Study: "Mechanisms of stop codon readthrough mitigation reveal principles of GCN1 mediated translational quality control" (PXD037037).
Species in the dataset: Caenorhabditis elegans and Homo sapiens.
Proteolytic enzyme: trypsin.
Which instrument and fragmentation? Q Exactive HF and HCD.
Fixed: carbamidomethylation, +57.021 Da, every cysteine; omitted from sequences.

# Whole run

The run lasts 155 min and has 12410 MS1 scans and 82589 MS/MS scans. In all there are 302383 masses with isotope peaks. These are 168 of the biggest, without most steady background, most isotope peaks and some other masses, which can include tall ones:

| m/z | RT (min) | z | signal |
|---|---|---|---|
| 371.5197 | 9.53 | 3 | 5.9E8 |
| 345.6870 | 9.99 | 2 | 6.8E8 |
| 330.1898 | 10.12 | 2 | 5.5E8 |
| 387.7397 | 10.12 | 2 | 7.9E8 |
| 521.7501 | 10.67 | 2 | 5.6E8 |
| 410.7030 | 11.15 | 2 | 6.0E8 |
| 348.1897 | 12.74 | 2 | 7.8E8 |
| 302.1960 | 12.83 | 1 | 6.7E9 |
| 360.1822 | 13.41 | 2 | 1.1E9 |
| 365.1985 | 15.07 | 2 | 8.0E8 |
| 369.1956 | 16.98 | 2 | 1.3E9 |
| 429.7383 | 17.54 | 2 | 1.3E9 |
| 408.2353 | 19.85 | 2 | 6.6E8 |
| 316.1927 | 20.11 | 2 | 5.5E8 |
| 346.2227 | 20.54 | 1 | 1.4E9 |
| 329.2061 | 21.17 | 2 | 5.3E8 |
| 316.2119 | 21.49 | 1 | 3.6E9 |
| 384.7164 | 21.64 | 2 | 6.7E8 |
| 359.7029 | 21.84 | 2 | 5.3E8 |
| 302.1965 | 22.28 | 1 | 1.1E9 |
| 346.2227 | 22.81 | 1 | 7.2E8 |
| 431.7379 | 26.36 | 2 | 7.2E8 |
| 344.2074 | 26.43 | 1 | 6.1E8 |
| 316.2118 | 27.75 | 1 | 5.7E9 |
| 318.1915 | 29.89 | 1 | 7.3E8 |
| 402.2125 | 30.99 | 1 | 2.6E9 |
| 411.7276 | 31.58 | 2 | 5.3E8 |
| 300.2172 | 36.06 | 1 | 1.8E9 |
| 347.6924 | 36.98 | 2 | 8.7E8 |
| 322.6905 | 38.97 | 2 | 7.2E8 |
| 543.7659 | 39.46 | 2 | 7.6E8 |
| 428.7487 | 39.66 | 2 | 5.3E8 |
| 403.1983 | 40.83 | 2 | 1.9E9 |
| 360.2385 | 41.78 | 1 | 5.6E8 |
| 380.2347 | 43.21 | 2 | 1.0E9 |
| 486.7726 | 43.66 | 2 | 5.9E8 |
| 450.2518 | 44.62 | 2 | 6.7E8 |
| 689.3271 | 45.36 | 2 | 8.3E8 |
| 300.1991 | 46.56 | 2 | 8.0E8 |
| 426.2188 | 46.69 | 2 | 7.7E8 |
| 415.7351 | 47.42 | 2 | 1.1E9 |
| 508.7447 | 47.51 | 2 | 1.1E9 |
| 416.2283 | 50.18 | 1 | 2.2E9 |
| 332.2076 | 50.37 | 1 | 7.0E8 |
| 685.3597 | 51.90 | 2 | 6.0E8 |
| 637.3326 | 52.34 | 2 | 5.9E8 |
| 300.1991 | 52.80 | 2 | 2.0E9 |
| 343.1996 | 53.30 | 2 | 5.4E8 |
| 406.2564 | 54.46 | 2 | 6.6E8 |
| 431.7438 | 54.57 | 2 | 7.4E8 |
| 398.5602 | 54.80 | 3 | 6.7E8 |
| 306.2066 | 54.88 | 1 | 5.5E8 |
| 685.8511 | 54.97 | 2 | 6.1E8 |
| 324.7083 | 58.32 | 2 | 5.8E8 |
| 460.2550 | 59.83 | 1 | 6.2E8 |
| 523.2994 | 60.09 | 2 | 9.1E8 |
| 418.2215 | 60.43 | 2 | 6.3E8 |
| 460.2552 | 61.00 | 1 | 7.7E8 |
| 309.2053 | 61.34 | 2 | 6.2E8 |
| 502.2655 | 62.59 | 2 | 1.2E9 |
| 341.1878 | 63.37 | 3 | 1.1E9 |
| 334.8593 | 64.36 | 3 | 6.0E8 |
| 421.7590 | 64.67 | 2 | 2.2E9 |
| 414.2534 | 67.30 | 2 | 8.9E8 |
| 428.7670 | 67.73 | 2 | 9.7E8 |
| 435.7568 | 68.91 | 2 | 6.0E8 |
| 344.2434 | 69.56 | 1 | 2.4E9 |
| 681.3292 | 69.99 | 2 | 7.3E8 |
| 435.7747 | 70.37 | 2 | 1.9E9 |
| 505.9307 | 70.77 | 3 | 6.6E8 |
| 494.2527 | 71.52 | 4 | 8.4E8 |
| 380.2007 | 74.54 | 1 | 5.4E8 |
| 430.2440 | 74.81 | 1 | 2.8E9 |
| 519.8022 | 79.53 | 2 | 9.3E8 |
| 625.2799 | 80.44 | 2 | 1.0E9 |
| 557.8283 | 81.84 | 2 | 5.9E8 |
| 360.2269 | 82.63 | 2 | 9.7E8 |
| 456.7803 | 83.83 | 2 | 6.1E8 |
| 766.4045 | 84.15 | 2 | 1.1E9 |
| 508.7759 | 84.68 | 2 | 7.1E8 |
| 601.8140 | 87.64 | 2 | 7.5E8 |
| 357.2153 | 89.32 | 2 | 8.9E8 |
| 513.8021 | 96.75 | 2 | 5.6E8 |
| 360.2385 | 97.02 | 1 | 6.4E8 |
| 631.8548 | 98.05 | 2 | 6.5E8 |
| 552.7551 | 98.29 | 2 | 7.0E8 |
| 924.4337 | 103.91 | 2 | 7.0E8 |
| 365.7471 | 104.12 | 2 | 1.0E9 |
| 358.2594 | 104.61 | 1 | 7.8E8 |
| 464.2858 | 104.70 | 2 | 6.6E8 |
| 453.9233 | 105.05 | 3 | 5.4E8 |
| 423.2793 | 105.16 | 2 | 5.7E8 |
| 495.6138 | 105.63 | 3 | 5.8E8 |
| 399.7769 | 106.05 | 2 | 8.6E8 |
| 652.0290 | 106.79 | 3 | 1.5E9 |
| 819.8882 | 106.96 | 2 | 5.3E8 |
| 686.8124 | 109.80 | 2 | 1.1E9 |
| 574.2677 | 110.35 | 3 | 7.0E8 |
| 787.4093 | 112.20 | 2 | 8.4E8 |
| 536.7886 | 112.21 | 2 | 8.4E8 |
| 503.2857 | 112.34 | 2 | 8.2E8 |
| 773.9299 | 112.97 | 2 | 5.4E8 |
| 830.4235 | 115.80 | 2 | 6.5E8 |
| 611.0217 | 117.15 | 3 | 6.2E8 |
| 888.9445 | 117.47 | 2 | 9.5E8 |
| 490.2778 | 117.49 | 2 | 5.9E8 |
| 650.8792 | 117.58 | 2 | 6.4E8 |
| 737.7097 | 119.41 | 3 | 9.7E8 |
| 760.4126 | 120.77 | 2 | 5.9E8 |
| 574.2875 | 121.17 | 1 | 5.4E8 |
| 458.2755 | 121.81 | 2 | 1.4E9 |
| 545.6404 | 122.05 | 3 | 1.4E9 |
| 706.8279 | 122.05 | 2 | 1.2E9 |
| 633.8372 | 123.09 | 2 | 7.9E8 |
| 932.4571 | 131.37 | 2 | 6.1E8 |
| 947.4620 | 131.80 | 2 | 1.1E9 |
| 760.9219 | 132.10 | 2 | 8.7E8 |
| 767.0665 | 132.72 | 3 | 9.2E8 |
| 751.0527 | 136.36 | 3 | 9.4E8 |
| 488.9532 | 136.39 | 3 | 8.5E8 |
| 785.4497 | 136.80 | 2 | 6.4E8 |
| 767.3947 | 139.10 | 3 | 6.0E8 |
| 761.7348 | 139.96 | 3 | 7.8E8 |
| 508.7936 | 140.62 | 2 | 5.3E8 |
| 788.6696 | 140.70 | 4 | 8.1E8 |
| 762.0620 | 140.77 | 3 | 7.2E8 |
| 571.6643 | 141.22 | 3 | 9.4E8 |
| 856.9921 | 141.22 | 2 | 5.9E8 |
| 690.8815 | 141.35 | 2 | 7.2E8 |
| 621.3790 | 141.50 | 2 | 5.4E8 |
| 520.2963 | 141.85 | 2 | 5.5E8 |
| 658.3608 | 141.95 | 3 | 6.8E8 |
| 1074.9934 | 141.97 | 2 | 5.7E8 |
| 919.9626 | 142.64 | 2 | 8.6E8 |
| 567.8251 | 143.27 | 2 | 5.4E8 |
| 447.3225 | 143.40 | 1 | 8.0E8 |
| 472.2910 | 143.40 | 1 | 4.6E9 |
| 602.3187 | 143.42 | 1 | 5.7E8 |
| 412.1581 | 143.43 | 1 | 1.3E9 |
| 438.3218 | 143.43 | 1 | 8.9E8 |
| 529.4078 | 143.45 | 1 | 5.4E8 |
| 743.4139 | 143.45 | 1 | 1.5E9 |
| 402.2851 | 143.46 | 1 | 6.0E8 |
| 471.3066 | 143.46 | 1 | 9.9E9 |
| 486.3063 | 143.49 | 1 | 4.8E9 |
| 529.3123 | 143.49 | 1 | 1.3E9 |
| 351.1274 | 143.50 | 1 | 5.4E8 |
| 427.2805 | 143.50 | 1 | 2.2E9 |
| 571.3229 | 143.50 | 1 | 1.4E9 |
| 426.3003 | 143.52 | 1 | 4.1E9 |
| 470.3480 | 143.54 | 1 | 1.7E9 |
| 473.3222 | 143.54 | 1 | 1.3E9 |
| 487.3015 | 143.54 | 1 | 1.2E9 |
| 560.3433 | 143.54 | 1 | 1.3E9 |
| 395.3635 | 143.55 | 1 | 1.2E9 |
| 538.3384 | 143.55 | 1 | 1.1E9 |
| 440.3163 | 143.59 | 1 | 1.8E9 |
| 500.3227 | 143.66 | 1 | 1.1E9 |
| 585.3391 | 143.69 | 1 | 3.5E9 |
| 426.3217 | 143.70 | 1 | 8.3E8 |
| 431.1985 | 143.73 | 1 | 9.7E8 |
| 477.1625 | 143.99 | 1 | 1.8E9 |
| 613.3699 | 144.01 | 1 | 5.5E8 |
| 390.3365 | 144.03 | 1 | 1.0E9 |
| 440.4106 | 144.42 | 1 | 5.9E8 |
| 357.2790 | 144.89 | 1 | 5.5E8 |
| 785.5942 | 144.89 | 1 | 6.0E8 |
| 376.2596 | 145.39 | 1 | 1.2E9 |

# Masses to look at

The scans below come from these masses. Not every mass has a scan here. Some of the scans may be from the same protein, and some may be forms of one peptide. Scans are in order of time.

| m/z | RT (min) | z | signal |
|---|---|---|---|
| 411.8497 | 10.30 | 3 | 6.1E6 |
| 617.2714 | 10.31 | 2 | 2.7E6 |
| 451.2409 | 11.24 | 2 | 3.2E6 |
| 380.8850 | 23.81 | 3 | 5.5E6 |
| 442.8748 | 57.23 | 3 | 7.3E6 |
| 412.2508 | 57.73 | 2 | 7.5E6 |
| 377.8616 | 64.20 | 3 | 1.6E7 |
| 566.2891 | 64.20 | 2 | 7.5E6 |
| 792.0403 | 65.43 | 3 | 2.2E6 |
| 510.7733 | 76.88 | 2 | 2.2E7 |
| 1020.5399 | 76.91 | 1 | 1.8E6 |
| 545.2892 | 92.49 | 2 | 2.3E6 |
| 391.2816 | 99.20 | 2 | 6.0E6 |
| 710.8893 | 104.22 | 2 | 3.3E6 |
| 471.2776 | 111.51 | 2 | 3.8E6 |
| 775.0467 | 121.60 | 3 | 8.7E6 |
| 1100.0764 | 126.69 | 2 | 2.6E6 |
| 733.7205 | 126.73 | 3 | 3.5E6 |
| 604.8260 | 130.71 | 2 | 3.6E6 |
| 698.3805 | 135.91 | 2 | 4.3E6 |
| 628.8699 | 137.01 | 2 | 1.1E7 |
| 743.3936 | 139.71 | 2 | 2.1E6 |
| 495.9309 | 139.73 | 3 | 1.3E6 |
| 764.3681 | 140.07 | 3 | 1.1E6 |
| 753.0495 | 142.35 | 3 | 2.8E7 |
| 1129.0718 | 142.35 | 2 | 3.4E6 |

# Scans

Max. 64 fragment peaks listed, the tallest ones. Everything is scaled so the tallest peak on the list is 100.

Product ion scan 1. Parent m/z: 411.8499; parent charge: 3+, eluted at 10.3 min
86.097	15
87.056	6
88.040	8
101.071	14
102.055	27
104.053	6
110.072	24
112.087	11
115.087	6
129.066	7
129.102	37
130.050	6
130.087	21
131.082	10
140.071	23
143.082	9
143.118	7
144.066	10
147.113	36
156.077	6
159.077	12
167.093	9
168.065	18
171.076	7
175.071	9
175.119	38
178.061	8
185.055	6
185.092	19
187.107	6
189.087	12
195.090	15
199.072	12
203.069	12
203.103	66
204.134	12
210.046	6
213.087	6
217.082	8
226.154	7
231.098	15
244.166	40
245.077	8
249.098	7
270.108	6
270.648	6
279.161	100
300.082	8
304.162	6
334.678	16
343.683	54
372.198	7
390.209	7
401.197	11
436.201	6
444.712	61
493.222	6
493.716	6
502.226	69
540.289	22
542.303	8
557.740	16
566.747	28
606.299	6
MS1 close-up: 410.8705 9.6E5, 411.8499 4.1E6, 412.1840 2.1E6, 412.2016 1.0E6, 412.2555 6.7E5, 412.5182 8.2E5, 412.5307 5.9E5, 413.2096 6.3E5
Sequence: TEDSDEPRER
Chance of being right: 0.99
Fragment ions: y1 (175.119), y2 (304.162), y4^2+ (279.161), y5^2+ (343.683), y6^2+ (401.197), y7^2+ (444.712), y8^2+ (502.226), y9^2+ (566.747), b2 (231.098), y4-NH3 (540.289), y4-NH3^2+ (270.648), y5-H2O^2+ (334.678), y7-NH3^2+ (436.201), y8-H2O^2+ (493.222), y8-NH3^2+ (493.716), y9-H2O^2+ (557.740), b2-H2O (213.087), a2 (203.103), internal-ED-CO (217.082), internal-ED (245.077), Imm-D (88.040), Imm-E (102.055), Imm-R-NH3 (112.087)

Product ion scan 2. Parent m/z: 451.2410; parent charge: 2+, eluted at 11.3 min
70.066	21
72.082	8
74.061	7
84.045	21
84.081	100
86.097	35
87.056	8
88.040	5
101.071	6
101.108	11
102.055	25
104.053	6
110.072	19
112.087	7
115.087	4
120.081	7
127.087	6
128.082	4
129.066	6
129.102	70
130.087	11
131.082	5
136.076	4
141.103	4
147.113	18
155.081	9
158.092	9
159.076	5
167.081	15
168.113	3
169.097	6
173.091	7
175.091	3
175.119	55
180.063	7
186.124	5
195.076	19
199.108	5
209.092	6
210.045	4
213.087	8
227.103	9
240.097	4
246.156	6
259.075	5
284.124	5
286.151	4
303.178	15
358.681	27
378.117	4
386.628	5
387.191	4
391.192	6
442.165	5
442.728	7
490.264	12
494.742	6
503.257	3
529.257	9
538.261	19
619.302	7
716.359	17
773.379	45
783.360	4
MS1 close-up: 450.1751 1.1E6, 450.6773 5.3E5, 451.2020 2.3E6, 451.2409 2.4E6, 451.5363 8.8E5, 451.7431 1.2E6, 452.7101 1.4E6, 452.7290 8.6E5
Sequence: KGPEVTDR
Chance of being right: 0.99
Fragment ions: y1 (175.119), y3 (391.192), y4 (490.264), y5 (619.302), y6 (716.359), y6^2+ (358.681), y7 (773.379), y7^2+ (387.191), b2 (186.124), y1-NH3 (158.092), b2-H2O (168.113), b2-NH3 (169.097), a1 (101.108), precursor-NH3^2+ (442.728), internal-GPE (284.124), Imm-P (70.066), Imm-V (72.082), Imm-T (74.061), Imm-E-H2O (84.045), Imm-K-NH3 (84.081), Imm-D (88.040), Imm-E (102.055), Imm-R-NH3 (112.087)

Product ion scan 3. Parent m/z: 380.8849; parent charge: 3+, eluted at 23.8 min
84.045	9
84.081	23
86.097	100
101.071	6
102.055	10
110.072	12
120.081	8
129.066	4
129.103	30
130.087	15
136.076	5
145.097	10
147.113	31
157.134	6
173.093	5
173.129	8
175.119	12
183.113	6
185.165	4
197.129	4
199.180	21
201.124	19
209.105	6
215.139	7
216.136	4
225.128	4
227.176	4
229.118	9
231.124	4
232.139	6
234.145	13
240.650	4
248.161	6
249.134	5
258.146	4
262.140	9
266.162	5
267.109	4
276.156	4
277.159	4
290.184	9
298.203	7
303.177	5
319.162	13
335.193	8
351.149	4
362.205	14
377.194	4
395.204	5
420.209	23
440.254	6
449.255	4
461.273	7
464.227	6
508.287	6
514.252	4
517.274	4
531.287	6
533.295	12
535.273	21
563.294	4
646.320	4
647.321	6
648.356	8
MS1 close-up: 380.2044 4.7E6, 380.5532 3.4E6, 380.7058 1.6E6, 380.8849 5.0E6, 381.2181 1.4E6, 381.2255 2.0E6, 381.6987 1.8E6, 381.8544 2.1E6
Sequence: TAAHTVVVGASK
Chance of being right: 0.99
Fragment ions: y1 (147.113), y2 (234.145), y4 (362.205), y5 (461.273), b2 (173.093), y1-H2O (129.103), y1-NH3 (130.087), y9-H2O^2+ (440.254), b5-H2O (464.227), b6-H2O (563.294), a2 (145.097), a3 (216.136), Imm-K-NH3 (84.081), Imm-H (110.072)

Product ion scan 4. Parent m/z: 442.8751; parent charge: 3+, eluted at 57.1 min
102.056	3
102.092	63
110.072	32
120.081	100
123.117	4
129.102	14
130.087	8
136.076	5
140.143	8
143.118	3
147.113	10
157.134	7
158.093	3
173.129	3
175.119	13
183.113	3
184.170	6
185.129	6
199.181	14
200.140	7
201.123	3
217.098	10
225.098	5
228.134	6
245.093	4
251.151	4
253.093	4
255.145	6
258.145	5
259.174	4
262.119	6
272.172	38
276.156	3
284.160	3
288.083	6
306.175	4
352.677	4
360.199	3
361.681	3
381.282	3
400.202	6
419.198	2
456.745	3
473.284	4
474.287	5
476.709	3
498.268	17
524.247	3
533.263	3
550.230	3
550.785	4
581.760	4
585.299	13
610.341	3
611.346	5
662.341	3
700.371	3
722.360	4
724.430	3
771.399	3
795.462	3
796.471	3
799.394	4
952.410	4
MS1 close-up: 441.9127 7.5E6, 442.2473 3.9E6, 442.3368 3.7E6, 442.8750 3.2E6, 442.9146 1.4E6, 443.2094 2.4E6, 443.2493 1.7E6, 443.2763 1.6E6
Sequence: FNLDDHSPEPR
Chance of being right: 0.99
Fragment ions: y1 (175.119), y2 (272.172), y4 (498.268), y5 (585.299), y6 (722.360), y6^2+ (361.681), y7^2+ (419.198), y8 (952.410), y8^2+ (476.709), b2 (262.119), y1-NH3 (158.093), y2-NH3 (255.145), y6-H2O^2+ (352.677), y9-H2O^2+ (524.247), y10-NH3^2+ (581.760), b2-NH3 (245.093), internal-NL-CO (200.140), internal-HS (225.098), internal-NL (228.134), internal-DH (253.093), Imm-E (102.056), Imm-H (110.072), Imm-F (120.081)

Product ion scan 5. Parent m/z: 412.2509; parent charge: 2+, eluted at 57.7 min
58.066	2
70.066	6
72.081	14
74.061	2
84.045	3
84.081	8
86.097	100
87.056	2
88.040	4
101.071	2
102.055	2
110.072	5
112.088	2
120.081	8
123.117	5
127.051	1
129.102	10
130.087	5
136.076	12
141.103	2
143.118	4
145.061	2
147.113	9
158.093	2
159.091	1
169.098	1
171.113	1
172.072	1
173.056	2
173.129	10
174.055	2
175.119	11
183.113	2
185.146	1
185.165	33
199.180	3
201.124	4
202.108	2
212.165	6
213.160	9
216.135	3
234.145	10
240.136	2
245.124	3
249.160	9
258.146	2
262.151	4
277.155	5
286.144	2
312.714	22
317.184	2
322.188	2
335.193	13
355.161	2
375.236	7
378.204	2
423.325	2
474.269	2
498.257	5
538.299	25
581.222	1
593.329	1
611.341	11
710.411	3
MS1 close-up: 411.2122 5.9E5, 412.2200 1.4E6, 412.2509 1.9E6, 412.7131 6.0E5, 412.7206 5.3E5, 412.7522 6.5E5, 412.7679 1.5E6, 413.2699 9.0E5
Sequence: LVLYTSK
Chance of being right: 0.99
Fragment ions: y1 (147.113), y2 (234.145), y3 (335.193), y4 (498.257), y5 (611.341), y6 (710.411), b2 (213.160), y1-H2O (129.102), y1-NH3 (130.087), y2-H2O (216.135), y3-H2O (317.184), y5-H2O (593.329), a2 (185.165), internal-LY-CO (249.160), internal-LY (277.155), internal-LYT (378.204), Imm-V (72.081), Imm-T (74.061), Imm-K-NH3 (84.081), Imm-L/I (86.097), Imm-Y (136.076)

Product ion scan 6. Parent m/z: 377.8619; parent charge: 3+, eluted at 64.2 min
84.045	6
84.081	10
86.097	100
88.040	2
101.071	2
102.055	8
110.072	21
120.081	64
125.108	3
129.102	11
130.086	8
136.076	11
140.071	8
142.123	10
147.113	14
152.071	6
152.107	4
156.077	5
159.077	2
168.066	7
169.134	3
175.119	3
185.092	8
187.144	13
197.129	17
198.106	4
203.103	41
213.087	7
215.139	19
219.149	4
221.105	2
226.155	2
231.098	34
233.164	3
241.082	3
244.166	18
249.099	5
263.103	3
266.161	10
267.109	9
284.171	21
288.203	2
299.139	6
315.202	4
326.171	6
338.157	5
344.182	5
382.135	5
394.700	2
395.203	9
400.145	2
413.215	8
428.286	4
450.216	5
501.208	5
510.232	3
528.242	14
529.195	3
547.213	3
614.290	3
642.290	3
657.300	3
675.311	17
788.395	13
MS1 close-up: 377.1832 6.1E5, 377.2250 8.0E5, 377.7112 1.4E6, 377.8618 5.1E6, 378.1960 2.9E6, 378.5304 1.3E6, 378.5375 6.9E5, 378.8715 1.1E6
Sequence: LTELFDEHK
Chance of being right: 0.99
Fragment ions: y1 (147.113), y2 (284.171), y3 (413.215), y4 (528.242), y5 (675.311), y5^2+ (338.157), y6 (788.395), y6^2+ (394.700), b2 (215.139), b3 (344.182), y1-H2O (129.102), y1-NH3 (130.086), y2-H2O (266.161), y3-H2O (395.203), y3-H2O^2+ (198.106), y4-H2O (510.232), y5-H2O (657.300), y7-H2O^2+ (450.216), b2-H2O (197.129), b3-H2O (326.171), a2 (187.144), internal-TE-CO (203.103), internal-TE-H2O (213.087), internal-TE (231.098), internal-EH-H2O (249.099), internal-FD (263.103), internal-EH (267.109), internal-DEH (382.135), Imm-E-H2O (84.045), Imm-K-NH3 (84.081), Imm-L/I (86.097), Imm-D (88.040), Imm-E (102.055), Imm-H (110.072), Imm-F (120.081)

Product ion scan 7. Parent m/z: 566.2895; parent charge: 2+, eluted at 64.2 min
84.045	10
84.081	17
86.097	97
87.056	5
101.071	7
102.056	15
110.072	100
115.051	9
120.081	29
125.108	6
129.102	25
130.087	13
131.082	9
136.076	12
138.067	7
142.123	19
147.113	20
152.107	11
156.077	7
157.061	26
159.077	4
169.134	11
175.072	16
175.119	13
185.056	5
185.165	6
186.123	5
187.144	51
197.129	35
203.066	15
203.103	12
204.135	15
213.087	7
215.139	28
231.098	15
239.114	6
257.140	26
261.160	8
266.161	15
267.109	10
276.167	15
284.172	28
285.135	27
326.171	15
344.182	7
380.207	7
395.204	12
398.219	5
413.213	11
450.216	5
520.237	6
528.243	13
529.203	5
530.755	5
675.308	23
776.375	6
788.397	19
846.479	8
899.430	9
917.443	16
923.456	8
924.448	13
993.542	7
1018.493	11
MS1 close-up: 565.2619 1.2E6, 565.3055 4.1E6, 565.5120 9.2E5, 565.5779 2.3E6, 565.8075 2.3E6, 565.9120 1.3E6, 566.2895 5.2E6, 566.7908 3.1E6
The same neutral mass as scan 6, at another charge and at about the same time. Shared peaks include that scan's b2, b3, y1, y2, y3, y4, y5 and y6.
Sequence: LTELFDEHK
Chance of being right: 0.99
Fragment ions: y1 (147.113), y2 (284.172), y3 (413.213), y4 (528.243), y5 (675.308), y6 (788.397), y7 (917.443), y8 (1018.493), b2 (215.139), b3 (344.182), y1-H2O (129.102), y1-NH3 (130.087), y2-H2O (266.161), y3-H2O (395.204), y7-H2O (899.430), y7-H2O^2+ (450.216), b2-H2O (197.129), b3-H2O (326.171), a2 (187.144), internal-TE-CO (203.103), internal-TE-H2O (213.087), internal-TE (231.098), internal-EH-CO (239.114), internal-LF (261.160), internal-EH (267.109), internal-FDEH (529.203), Imm-E-H2O (84.045), Imm-K-NH3 (84.081), Imm-L/I (86.097), Imm-E (102.056), Imm-H (110.072), Imm-F (120.081)

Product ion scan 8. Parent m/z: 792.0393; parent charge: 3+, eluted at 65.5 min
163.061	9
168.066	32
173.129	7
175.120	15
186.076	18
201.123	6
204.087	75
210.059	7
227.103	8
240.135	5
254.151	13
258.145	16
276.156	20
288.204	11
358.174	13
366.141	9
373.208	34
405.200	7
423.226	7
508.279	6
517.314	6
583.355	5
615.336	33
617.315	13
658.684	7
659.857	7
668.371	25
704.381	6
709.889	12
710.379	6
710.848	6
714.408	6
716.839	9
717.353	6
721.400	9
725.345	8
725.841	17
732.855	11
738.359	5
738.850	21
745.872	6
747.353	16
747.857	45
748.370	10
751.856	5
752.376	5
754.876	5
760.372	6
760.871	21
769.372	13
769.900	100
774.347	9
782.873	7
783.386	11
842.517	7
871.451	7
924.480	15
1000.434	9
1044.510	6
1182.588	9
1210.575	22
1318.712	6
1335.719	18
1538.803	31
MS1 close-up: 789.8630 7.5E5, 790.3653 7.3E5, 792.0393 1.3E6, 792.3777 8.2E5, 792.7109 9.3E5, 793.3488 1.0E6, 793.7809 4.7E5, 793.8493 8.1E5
Sequence: LNGSHLVPIEEK carrying about 1038 Da of N-glycan of unsettled composition
Chance of being right: 0.90
Fragment ions: y2 (276.156), y3 (405.200), y5 (615.336), y6 (714.408), b7 (721.400), y2-H2O (258.145), b7-NH3 (704.381), oxonium HexNAc-2H2O (168.066), oxonium HexNAc-H2O (186.076), oxonium HexNAc (204.087), oxonium HexHexNAc (366.141), Y0^2+ (668.371), Y2^2+ (871.451), Y0 (1335.719), Y1 (1538.803)

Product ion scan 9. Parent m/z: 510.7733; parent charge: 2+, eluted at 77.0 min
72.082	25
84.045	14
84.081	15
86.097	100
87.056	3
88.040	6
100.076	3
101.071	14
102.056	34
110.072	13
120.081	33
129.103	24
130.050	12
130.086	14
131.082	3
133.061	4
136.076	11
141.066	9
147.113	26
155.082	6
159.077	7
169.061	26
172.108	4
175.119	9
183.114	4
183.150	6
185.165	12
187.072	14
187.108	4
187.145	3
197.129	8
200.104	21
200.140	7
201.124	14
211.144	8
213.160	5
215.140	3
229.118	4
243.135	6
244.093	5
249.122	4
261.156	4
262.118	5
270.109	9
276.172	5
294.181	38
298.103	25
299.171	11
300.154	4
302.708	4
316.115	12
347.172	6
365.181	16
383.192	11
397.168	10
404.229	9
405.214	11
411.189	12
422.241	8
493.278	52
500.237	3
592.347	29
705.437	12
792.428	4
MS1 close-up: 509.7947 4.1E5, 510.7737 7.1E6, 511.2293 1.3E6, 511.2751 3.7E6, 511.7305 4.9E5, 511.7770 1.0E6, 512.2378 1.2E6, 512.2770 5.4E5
Sequence: EGELVAQFK
Chance of being right: 0.99
Fragment ions: y1 (147.113), y2 (294.181), y3 (422.241), y4 (493.278), y5 (592.347), y6 (705.437), b2 (187.072), b3 (316.115), y1-H2O (129.103), y1-NH3 (130.086), y2-H2O (276.172), y3-H2O (404.229), y3-NH3 (405.214), b2-H2O (169.061), b3-H2O (298.103), b4-H2O (411.189), a1 (102.056), a2 (159.077), internal-AQ-CO (172.108), internal-LV-CO (185.165), internal-AQ (200.104), internal-LV (213.160), internal-EL-CO (215.140), internal-EL (243.135), internal-VAQ (299.171), internal-GEL (300.154), internal-AQF (347.172), Imm-V (72.082), Imm-E-H2O (84.045), Imm-K-NH3 (84.081), Imm-L/I (86.097), Imm-Q (101.071), Imm-F (120.081)

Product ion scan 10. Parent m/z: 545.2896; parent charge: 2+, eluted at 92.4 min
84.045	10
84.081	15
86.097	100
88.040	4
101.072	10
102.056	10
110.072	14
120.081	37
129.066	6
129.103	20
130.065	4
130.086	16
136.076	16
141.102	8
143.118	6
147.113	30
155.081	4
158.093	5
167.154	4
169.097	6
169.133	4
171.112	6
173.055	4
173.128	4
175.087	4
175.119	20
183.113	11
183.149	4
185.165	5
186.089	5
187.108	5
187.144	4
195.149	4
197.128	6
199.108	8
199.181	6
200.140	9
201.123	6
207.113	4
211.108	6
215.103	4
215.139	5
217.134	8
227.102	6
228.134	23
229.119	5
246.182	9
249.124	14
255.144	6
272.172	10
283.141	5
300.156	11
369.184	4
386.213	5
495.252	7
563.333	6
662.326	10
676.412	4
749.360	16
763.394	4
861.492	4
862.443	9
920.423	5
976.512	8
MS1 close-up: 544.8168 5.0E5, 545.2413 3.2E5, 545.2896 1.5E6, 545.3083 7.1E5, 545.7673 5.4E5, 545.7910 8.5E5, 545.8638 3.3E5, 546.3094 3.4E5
Sequence: LNLSFENPR
Chance of being right: 0.99
Fragment ions: y1 (175.119), y2 (272.172), y3 (386.213), y5 (662.326), y6 (749.360), y7 (862.443), b2 (228.134), y1-NH3 (158.093), y2-NH3 (255.144), y4-H2O^2+ (249.124), b2-NH3 (211.108), a2 (200.140), internal-LS-CO (173.128), internal-LS-H2O (183.113), internal-LS (201.123), Imm-E-H2O (84.045), Imm-L/I (86.097), Imm-E (102.056), Imm-F (120.081)

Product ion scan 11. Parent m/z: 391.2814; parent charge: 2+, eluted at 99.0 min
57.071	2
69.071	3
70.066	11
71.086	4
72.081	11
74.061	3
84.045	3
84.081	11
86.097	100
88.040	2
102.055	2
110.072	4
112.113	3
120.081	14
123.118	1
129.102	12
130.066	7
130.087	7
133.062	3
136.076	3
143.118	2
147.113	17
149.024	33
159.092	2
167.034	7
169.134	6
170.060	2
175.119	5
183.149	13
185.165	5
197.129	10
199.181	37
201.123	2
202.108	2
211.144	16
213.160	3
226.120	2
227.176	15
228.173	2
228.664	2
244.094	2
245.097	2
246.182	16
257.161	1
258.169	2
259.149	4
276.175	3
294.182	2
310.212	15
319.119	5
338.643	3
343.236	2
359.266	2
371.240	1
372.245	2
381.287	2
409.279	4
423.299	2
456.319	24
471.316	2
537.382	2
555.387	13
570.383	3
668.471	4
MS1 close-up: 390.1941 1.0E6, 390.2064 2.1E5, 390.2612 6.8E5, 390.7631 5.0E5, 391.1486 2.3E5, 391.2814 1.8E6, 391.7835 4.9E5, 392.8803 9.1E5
Sequence: IIVPIVK
Chance of being right: 0.60
Next best: IIVPLVK (confidence 0.35)
Fragment ions (best match): y1 (147.113), y2 (246.182), y3 (359.266), y4 (456.319), y4^2+ (228.664), y5 (555.387), y6 (668.471), b2 (227.176), b4 (423.299), y1-H2O (129.102), y1-NH3 (130.087), a2 (199.181), internal-VP-CO (169.134), internal-PI-CO (183.149), internal-IV-CO (185.165), internal-VP (197.129), internal-PI (211.144), internal-IV (213.160), internal-IVP (310.212), internal-VPIV (409.279), Imm-P (70.066), Imm-V (72.081), Imm-K-NH3 (84.081), Imm-L/I (86.097)

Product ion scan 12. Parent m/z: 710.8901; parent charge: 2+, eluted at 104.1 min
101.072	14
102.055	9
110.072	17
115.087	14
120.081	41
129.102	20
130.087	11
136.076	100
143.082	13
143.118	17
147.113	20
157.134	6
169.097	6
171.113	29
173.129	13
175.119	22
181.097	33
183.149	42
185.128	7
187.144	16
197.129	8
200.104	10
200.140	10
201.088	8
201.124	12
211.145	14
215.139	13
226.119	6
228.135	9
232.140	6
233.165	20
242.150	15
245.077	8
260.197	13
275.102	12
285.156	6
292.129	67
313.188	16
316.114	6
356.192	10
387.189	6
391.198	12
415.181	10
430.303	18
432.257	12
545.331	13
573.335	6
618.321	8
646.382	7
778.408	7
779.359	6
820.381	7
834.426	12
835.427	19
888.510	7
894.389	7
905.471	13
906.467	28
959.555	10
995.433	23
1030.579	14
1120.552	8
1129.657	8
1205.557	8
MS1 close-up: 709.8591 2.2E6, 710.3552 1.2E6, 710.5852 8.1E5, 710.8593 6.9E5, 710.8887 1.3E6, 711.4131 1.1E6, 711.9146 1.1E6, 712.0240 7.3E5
Sequence: YQVAAEITN(deam)AVLK
Chance of being right: 0.99
Fragment ions: y1 (147.113), y2 (260.197), y4 (430.303), y5 (545.331), y6 (646.382), y8 (888.510), y10 (1030.579), y11 (1129.657), b2 (292.129), b3 (391.198), y1-H2O (129.102), y1-NH3 (130.087), b2-NH3 (275.102), internal-VAA (242.150), internal-TN(deam)AV (387.189), Imm-Q (101.072), Imm-E (102.055), Imm-Y (136.076)

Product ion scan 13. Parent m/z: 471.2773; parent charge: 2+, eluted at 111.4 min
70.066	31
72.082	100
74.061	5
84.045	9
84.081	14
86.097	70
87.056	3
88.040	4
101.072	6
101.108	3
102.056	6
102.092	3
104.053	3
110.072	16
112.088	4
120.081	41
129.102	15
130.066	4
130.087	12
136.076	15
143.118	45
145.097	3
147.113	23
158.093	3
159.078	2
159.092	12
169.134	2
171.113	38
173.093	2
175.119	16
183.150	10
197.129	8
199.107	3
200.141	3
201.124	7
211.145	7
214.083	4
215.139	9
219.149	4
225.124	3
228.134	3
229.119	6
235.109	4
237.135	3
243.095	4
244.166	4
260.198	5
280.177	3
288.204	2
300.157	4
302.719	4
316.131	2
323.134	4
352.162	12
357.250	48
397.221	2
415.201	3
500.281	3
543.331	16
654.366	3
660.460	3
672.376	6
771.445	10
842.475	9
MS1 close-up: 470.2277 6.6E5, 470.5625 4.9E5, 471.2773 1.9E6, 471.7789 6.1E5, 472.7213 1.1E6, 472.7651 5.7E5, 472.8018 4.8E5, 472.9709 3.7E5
Sequence: VAVEWPLK
Chance of being right: 0.99
Fragment ions: y1 (147.113), y2 (260.198), y3 (357.250), y4 (543.331), y5 (672.376), y6 (771.445), y7 (842.475), b2 (171.113), y1-H2O (129.102), y1-NH3 (130.087), y5-H2O (654.366), a2 (143.118), internal-PL-CO (183.150), internal-VE-CO (201.124), internal-PL (211.145), internal-VE (229.119), internal-AVE (300.157), internal-EW (316.131), internal-VEW (415.201), Imm-P (70.066), Imm-V (72.082), Imm-E-H2O (84.045), Imm-K-NH3 (84.081), Imm-L/I (86.097), Imm-K (101.108), Imm-E (102.056), Imm-W (159.092)

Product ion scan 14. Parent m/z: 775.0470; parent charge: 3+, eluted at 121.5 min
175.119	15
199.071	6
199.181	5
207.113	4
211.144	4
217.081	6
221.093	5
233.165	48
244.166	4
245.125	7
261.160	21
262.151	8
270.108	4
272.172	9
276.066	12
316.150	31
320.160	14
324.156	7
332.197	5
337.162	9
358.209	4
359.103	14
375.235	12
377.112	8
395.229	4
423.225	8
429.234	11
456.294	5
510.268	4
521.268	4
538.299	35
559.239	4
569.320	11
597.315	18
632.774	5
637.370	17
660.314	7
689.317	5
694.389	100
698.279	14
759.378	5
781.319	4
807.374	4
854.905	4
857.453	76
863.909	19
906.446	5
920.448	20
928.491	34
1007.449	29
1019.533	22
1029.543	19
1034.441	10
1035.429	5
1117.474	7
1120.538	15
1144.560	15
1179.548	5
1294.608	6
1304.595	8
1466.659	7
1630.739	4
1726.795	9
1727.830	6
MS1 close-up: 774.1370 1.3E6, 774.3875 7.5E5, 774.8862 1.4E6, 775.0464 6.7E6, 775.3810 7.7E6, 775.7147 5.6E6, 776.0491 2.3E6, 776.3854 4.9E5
Sequence: LFAQHPPEVCDTAYGVYLSR
Chance of being right: 0.99
Fragment ions: y1 (175.119), y2 (262.151), y3 (375.235), y4 (538.299), y5 (637.370), y6 (694.389), y7 (857.453), y7^2+ (429.234), y8 (928.491), y9 (1029.543), y10 (1144.560), y11 (1304.595), y15 (1726.795), y15^2+ (863.909), b2 (261.160), b3 (332.197), b5 (597.315), b9 (1019.533), b9^2+ (510.268), b13 (1466.659), y2-NH3 (245.125), y3-NH3 (358.209), y4-NH3 (521.268), y15-H2O^2+ (854.905), b12-H2O^2+ (689.317), a2 (233.165), a5 (569.320), internal-DT-H2O (199.071), internal-DT (217.081), internal-YG (221.093), internal-CD (276.066), internal-YGV (320.160), internal-PPE (324.156), internal-AQH (337.162), internal-CDT-H2O (359.103), internal-CDT (377.112), internal-PPEV (423.225), internal-PPEVCD (698.279)

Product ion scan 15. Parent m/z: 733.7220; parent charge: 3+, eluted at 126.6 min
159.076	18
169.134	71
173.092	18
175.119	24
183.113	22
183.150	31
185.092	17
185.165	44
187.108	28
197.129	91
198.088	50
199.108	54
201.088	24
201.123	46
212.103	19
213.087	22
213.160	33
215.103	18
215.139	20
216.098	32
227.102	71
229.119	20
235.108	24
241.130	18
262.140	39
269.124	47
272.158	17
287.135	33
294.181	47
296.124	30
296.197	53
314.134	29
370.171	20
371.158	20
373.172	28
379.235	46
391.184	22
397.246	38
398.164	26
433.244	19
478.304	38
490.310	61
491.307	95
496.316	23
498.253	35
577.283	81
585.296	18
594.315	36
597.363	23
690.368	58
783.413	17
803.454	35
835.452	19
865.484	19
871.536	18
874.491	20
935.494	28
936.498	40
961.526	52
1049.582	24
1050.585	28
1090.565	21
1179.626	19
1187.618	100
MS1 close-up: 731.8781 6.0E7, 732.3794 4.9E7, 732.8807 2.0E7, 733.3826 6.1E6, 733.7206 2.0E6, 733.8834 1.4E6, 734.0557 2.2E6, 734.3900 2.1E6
Sequence: PVVTVTGQTEPESALISVEDK
Chance of being right: 0.99
Fragment ions: y2 (262.140), y3 (391.184), y5 (577.283), y6 (690.368), y7 (803.454), y8 (874.491), y9 (961.526), y10 (1090.565), y11 (1187.618), y11^2+ (594.315), b2 (197.129), b3 (296.197), b4 (397.246), b5 (496.316), b6 (597.363), y3-H2O (373.172), b4-H2O (379.235), b5-H2O (478.304), b9-H2O (865.484), a2 (169.134), internal-TG (159.076), internal-VT-H2O (183.113), internal-SV (187.108), internal-EP-CO (199.108), internal-VT (201.123), internal-EP (227.102), internal-VE (229.119), internal-TGQ-H2O (269.124), internal-TGQ (287.135), internal-PES-H2O (296.124), internal-PES (314.134), internal-PESAL (498.253)

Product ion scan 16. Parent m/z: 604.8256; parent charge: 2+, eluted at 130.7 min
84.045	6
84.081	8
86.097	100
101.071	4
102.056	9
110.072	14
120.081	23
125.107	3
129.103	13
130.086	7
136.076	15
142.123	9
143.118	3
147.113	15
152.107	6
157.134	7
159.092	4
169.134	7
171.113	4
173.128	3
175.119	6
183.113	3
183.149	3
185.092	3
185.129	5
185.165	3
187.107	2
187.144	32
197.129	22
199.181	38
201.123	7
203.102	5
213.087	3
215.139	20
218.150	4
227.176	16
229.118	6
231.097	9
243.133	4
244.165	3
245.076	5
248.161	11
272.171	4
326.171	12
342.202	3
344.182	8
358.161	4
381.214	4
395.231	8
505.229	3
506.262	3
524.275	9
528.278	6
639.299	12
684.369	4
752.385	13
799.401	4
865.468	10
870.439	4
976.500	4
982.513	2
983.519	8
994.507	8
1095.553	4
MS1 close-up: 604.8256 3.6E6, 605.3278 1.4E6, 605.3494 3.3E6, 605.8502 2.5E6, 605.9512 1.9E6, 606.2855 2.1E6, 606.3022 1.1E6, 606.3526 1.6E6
Sequence: LTELLDEFTK
Chance of being right: 0.99
Fragment ions: y1 (147.113), y2 (248.161), y3 (395.231), y4 (524.275), y5 (639.299), y6 (752.385), y7 (865.468), y8 (994.507), y9 (1095.553), b2 (215.139), b3 (344.182), y1-H2O (129.103), y1-NH3 (130.086), y4-H2O (506.262), y8-H2O (976.500), b2-H2O (197.129), b3-H2O (326.171), a2 (187.144), internal-LD-CO (201.123), internal-TE-CO (203.102), internal-TE-H2O (213.087), internal-LD (229.118), internal-TE (231.097), internal-EL (243.133), internal-DE (245.076), internal-LLD (342.202), internal-LDE (358.161), internal-LDEF (505.229), Imm-E-H2O (84.045), Imm-K-NH3 (84.081), Imm-L/I (86.097), Imm-E (102.056), Imm-F (120.081)
Probably mixed in: LILADGVFYAK [z=2] - y2 (218.150), b2 (227.176), y3 (381.214), y4 (528.278), y6 (684.369), y7 (799.401), y8 (870.439), y9 (983.519)

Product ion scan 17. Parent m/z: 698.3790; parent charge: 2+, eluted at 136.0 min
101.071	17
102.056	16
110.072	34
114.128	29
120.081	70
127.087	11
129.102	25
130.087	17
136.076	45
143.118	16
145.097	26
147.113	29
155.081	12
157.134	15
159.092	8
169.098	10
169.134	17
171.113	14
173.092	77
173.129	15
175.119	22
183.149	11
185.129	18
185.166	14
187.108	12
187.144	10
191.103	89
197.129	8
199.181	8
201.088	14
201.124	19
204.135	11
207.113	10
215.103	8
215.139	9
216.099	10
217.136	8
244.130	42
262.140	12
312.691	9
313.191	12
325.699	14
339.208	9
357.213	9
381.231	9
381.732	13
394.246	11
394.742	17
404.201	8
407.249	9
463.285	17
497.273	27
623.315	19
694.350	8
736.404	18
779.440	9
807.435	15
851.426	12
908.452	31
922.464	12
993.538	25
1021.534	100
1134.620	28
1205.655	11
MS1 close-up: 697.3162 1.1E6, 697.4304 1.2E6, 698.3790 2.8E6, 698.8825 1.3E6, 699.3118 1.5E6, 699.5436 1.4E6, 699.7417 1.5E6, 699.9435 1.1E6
Sequence: VDLGTHIDGLIATA
Chance of being right: 0.99
Fragment ions: y2 (191.103), y3 (262.140), b2 (215.103), b6 (623.315), b7 (736.404), b8 (851.426), b9 (908.452), b10 (1021.534), b11 (1134.620), b12 (1205.655), y2-H2O (173.092), y3-H2O (244.130), y4-H2O (357.213), y10-H2O (993.538), y10-H2O^2+ (497.273), a2 (187.108), internal-LG-CO (143.118), internal-IA-CO (157.134), internal-LG (171.113), internal-IA (185.129), Imm-H (110.072)

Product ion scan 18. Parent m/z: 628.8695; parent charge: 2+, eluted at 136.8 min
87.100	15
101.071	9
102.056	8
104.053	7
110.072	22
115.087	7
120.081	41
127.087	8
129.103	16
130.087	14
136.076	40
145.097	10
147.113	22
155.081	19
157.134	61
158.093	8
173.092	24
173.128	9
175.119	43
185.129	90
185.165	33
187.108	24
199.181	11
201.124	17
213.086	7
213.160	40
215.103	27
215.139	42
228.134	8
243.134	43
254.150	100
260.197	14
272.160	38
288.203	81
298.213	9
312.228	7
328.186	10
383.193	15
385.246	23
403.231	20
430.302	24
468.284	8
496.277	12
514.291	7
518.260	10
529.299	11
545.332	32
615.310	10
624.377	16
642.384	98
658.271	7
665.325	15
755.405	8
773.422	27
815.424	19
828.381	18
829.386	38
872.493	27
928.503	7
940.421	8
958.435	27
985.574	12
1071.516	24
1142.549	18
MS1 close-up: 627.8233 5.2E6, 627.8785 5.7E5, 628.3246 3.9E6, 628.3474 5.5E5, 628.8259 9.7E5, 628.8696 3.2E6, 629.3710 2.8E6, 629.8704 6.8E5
Sequence: ATVLVMPN(deam)GLLK
Chance of being right: 0.99
Fragment ions: y1 (147.113), y2 (260.197), y4 (430.302), y5 (545.332), y6 (642.384), y7 (773.422), y8 (872.493), y9 (985.574), b2 (173.092), b3 (272.160), b4 (385.246), y1-H2O (129.103), y1-NH3 (130.087), b2-H2O (155.081), b3-H2O (254.150), a2 (145.097), internal-VLV (312.228), internal-PN(deam)GL (383.193), internal-PN(deam)GLL (496.277), Imm-M (104.053)

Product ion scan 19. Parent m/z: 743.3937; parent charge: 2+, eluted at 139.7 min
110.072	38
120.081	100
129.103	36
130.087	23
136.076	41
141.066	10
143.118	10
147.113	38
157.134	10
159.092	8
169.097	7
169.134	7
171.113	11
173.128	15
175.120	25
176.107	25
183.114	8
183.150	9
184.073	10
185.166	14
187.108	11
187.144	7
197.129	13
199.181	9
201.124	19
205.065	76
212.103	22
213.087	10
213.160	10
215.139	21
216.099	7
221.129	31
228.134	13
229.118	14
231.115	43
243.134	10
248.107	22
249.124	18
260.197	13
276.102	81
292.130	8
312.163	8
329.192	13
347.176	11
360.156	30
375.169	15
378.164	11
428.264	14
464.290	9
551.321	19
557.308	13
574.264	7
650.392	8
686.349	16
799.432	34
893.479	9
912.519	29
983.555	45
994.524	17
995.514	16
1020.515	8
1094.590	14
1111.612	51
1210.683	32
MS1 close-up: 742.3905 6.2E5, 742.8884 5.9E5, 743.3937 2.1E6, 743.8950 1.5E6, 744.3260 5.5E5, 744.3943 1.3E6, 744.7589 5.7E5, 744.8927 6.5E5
Sequence: M(ox)GAVQAILEEVGPR
Chance of being right: 0.99
Fragment ions: y1 (175.120), y3 (329.192), y4 (428.264), y5 (557.308), y6 (686.349), y7 (799.432), y8 (912.519), y9 (983.555), y10 (1111.612), y11 (1210.683), b2 (205.065), b3 (276.102), b4 (375.169), b6 (574.264), y10-NH3 (1094.590), b2-CH4SO (141.066), b3-CH4SO (212.103), b10-CH4SO (994.524), a3 (248.107), a4 (347.176), internal-GAV (228.134)

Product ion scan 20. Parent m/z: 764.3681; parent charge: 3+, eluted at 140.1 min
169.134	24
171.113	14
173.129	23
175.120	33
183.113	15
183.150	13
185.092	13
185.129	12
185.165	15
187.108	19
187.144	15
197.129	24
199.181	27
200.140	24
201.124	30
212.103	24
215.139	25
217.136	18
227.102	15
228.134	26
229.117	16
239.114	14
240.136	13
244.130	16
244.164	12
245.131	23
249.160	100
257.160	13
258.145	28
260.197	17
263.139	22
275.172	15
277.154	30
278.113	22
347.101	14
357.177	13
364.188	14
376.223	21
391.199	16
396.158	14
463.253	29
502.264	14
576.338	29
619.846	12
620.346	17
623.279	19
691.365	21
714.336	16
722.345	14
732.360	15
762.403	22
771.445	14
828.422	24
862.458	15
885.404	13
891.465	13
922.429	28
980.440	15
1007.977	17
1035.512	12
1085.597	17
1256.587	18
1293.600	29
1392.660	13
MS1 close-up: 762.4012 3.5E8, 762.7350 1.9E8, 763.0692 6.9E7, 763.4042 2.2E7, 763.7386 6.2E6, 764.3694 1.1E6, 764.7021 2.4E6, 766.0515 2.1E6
Sequence: IYNLEEHVEELCADLSTQK
Chance of being right: 0.99
Fragment ions: y2 (275.172), y3 (376.223), y4 (463.253), y5 (576.338), y6 (691.365), y7 (762.403), y8 (922.429), y9 (1035.512), y11 (1293.600), y12 (1392.660), y17^2+ (1007.977), b2 (277.154), b3 (391.199), b10 (1256.587), y2-H2O (257.160), y2-NH3 (258.145), y15-H2O^2+ (885.404), a2 (249.160), internal-CAD (347.101), internal-NLE (357.177)

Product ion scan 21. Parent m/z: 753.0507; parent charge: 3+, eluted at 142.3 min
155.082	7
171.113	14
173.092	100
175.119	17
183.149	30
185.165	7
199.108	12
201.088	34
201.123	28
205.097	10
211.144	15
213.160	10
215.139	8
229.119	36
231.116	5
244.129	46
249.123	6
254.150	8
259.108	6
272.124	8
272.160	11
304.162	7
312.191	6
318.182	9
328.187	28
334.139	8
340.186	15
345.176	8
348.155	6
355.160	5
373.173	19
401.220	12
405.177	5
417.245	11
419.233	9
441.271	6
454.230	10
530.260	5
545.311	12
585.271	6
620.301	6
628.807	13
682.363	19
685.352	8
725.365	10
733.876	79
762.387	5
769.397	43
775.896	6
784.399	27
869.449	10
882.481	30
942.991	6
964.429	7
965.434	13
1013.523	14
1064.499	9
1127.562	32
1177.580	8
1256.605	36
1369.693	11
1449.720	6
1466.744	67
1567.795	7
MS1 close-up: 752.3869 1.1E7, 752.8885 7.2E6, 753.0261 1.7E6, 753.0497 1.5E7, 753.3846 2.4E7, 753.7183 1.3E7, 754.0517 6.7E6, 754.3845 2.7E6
Sequence: TAAEFGLTPIENMLSHQLER
Chance of being right: 0.99
Fragment ions: y1 (175.119), y2 (304.162), y3 (417.245), y4 (545.311), y5 (682.363), y6 (769.397), y7 (882.481), y8 (1013.523), y9 (1127.562), y10 (1256.605), y10^2+ (628.807), y11 (1369.693), y11^2+ (685.352), y12 (1466.744), y12^2+ (733.876), y13 (1567.795), y13^2+ (784.399), y15^2+ (869.449), y16^2+ (942.991), b2 (173.092), b3 (244.129), b4 (373.173), y12-NH3 (1449.720), y12-NH3^2+ (725.365), b2-H2O (155.082), b4-H2O (355.160), a4 (345.176), internal-GL (171.113), internal-PI-CO (183.149), internal-TP (199.108), internal-AE (201.088), internal-LS (201.123), internal-FG (205.097), internal-PI (211.144), internal-LT (215.139), internal-GLT-H2O (254.150), internal-AAE (272.124), internal-GLT (272.160), internal-LTP (312.191), internal-FGL (318.182), internal-EFG (334.139), internal-PIE (340.186), internal-AEF (348.155), internal-AEFG (405.177), internal-FGLT (419.233), internal-PIEN (454.230), internal-PIENM (585.271)

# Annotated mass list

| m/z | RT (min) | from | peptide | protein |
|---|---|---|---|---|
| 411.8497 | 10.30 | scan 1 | TEDSDEPRER | acl-14 |
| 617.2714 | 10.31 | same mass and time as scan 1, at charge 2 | TEDSDEPRER | acl-14 |
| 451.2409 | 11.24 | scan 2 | KGPEVTDR | dpf-5 |
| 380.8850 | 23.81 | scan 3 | TAAHTVVVGASK | Peptidase M24 domain-containing protein (Q9N5B3) |
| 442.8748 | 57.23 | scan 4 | FNLDDHSPEPR | pat-2 |
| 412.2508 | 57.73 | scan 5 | LVLYTSK | pat-2 |
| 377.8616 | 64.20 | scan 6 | LTELFDEHK | Acyltransferase (Q9N4S3) |
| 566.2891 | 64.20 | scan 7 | LTELFDEHK | Acyltransferase (Q9N4S3) |
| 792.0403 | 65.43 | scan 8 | LNGSHLVPIEEK with an N-glycan of about 1038 Da, composition not settled | pat-2 |
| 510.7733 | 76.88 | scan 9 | EGELVAQFK | Peptidase M24 domain-containing protein (Q9N5B3) |
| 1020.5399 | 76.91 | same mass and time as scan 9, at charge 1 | EGELVAQFK | Peptidase M24 domain-containing protein (Q9N5B3) |
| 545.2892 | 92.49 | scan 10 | LNLSFENPR | Non-structural maintenance of chromosomes element 4 (Q19805) |
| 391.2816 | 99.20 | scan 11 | IIVPIVK (I or L uncertain) | dpf-5 |
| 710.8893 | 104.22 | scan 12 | YQVAAEITN(deam)AVLK | Peptidase M24 domain-containing protein (Q9N5B3) |
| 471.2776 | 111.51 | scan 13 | VAVEWPLK | dpf-5 |
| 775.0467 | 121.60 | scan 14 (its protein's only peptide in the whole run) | LFAQHPPEVCDTAYGVYLSR | igcm-3 (rests on one peptide) |
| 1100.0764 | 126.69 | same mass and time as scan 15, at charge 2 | PVVTVTGQTEPESALISVEDK | pat-2 |
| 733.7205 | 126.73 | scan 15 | PVVTVTGQTEPESALISVEDK | pat-2 |
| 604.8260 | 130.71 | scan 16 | LTELLDEFTK | Non-structural maintenance of chromosomes element 4 (Q19805) |
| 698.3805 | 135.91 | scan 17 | VDLGTHIDGLIATA | Peptidase M24 domain-containing protein (Q9N5B3) |
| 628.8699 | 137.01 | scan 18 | ATVLVMPN(deam)GLLK | Peptidase M24 domain-containing protein (Q9N5B3) |
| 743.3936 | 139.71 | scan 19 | M(ox)GAVQAILEEVGPR | acl-14 |
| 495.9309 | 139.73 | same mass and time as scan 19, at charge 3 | M(ox)GAVQAILEEVGPR | acl-14 |
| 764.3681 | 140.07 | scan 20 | IYNLEEHVEELCADLSTQK | dpf-5 |
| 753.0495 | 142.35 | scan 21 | TAAEFGLTPIENMLSHQLER | Peptidase M24 domain-containing protein (Q9N5B3) |
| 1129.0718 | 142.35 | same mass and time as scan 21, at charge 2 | TAAEFGLTPIENMLSHQLER | Peptidase M24 domain-containing protein (Q9N5B3) |

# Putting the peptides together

- Scans 1 and 19: 2 peptides of Phospholipid/glycerol acyltransferase domain-containing protein (acl-14, A0A486WXW2). These scans cover residues 240-263 of its 417 residues.
- Scans 2, 11, 13 and 20: 4 peptides of acylaminoacyl-peptidase (dpf-5, Q9TYX1). These scans cover residues 75-82, 127-145, 332-339 and 350-356 of its 737 residues.
- Scans 3, 9, 12, 17, 18 and 21: 6 peptides of Peptidase M24 domain-containing protein (CELE_W08E12.7, Q9N5B3). These scans cover residues 32-44, 119-142, 184-203 and 323-343 of its 391 residues.
- Scans 4, 5, 8 and 15: 4 peptides of Integrin alpha pat-2 (pat-2, P34446). These scans cover residues 107-118, 278-284, 475-495 and 533-543 of its 1226 residues.
- Scans 10 and 16: 2 peptides of Non-structural maintenance of chromosomes element 4 (CELE_F26A1.1, Q19805). These scans cover residues 95-104 and 167-175 of its 276 residues.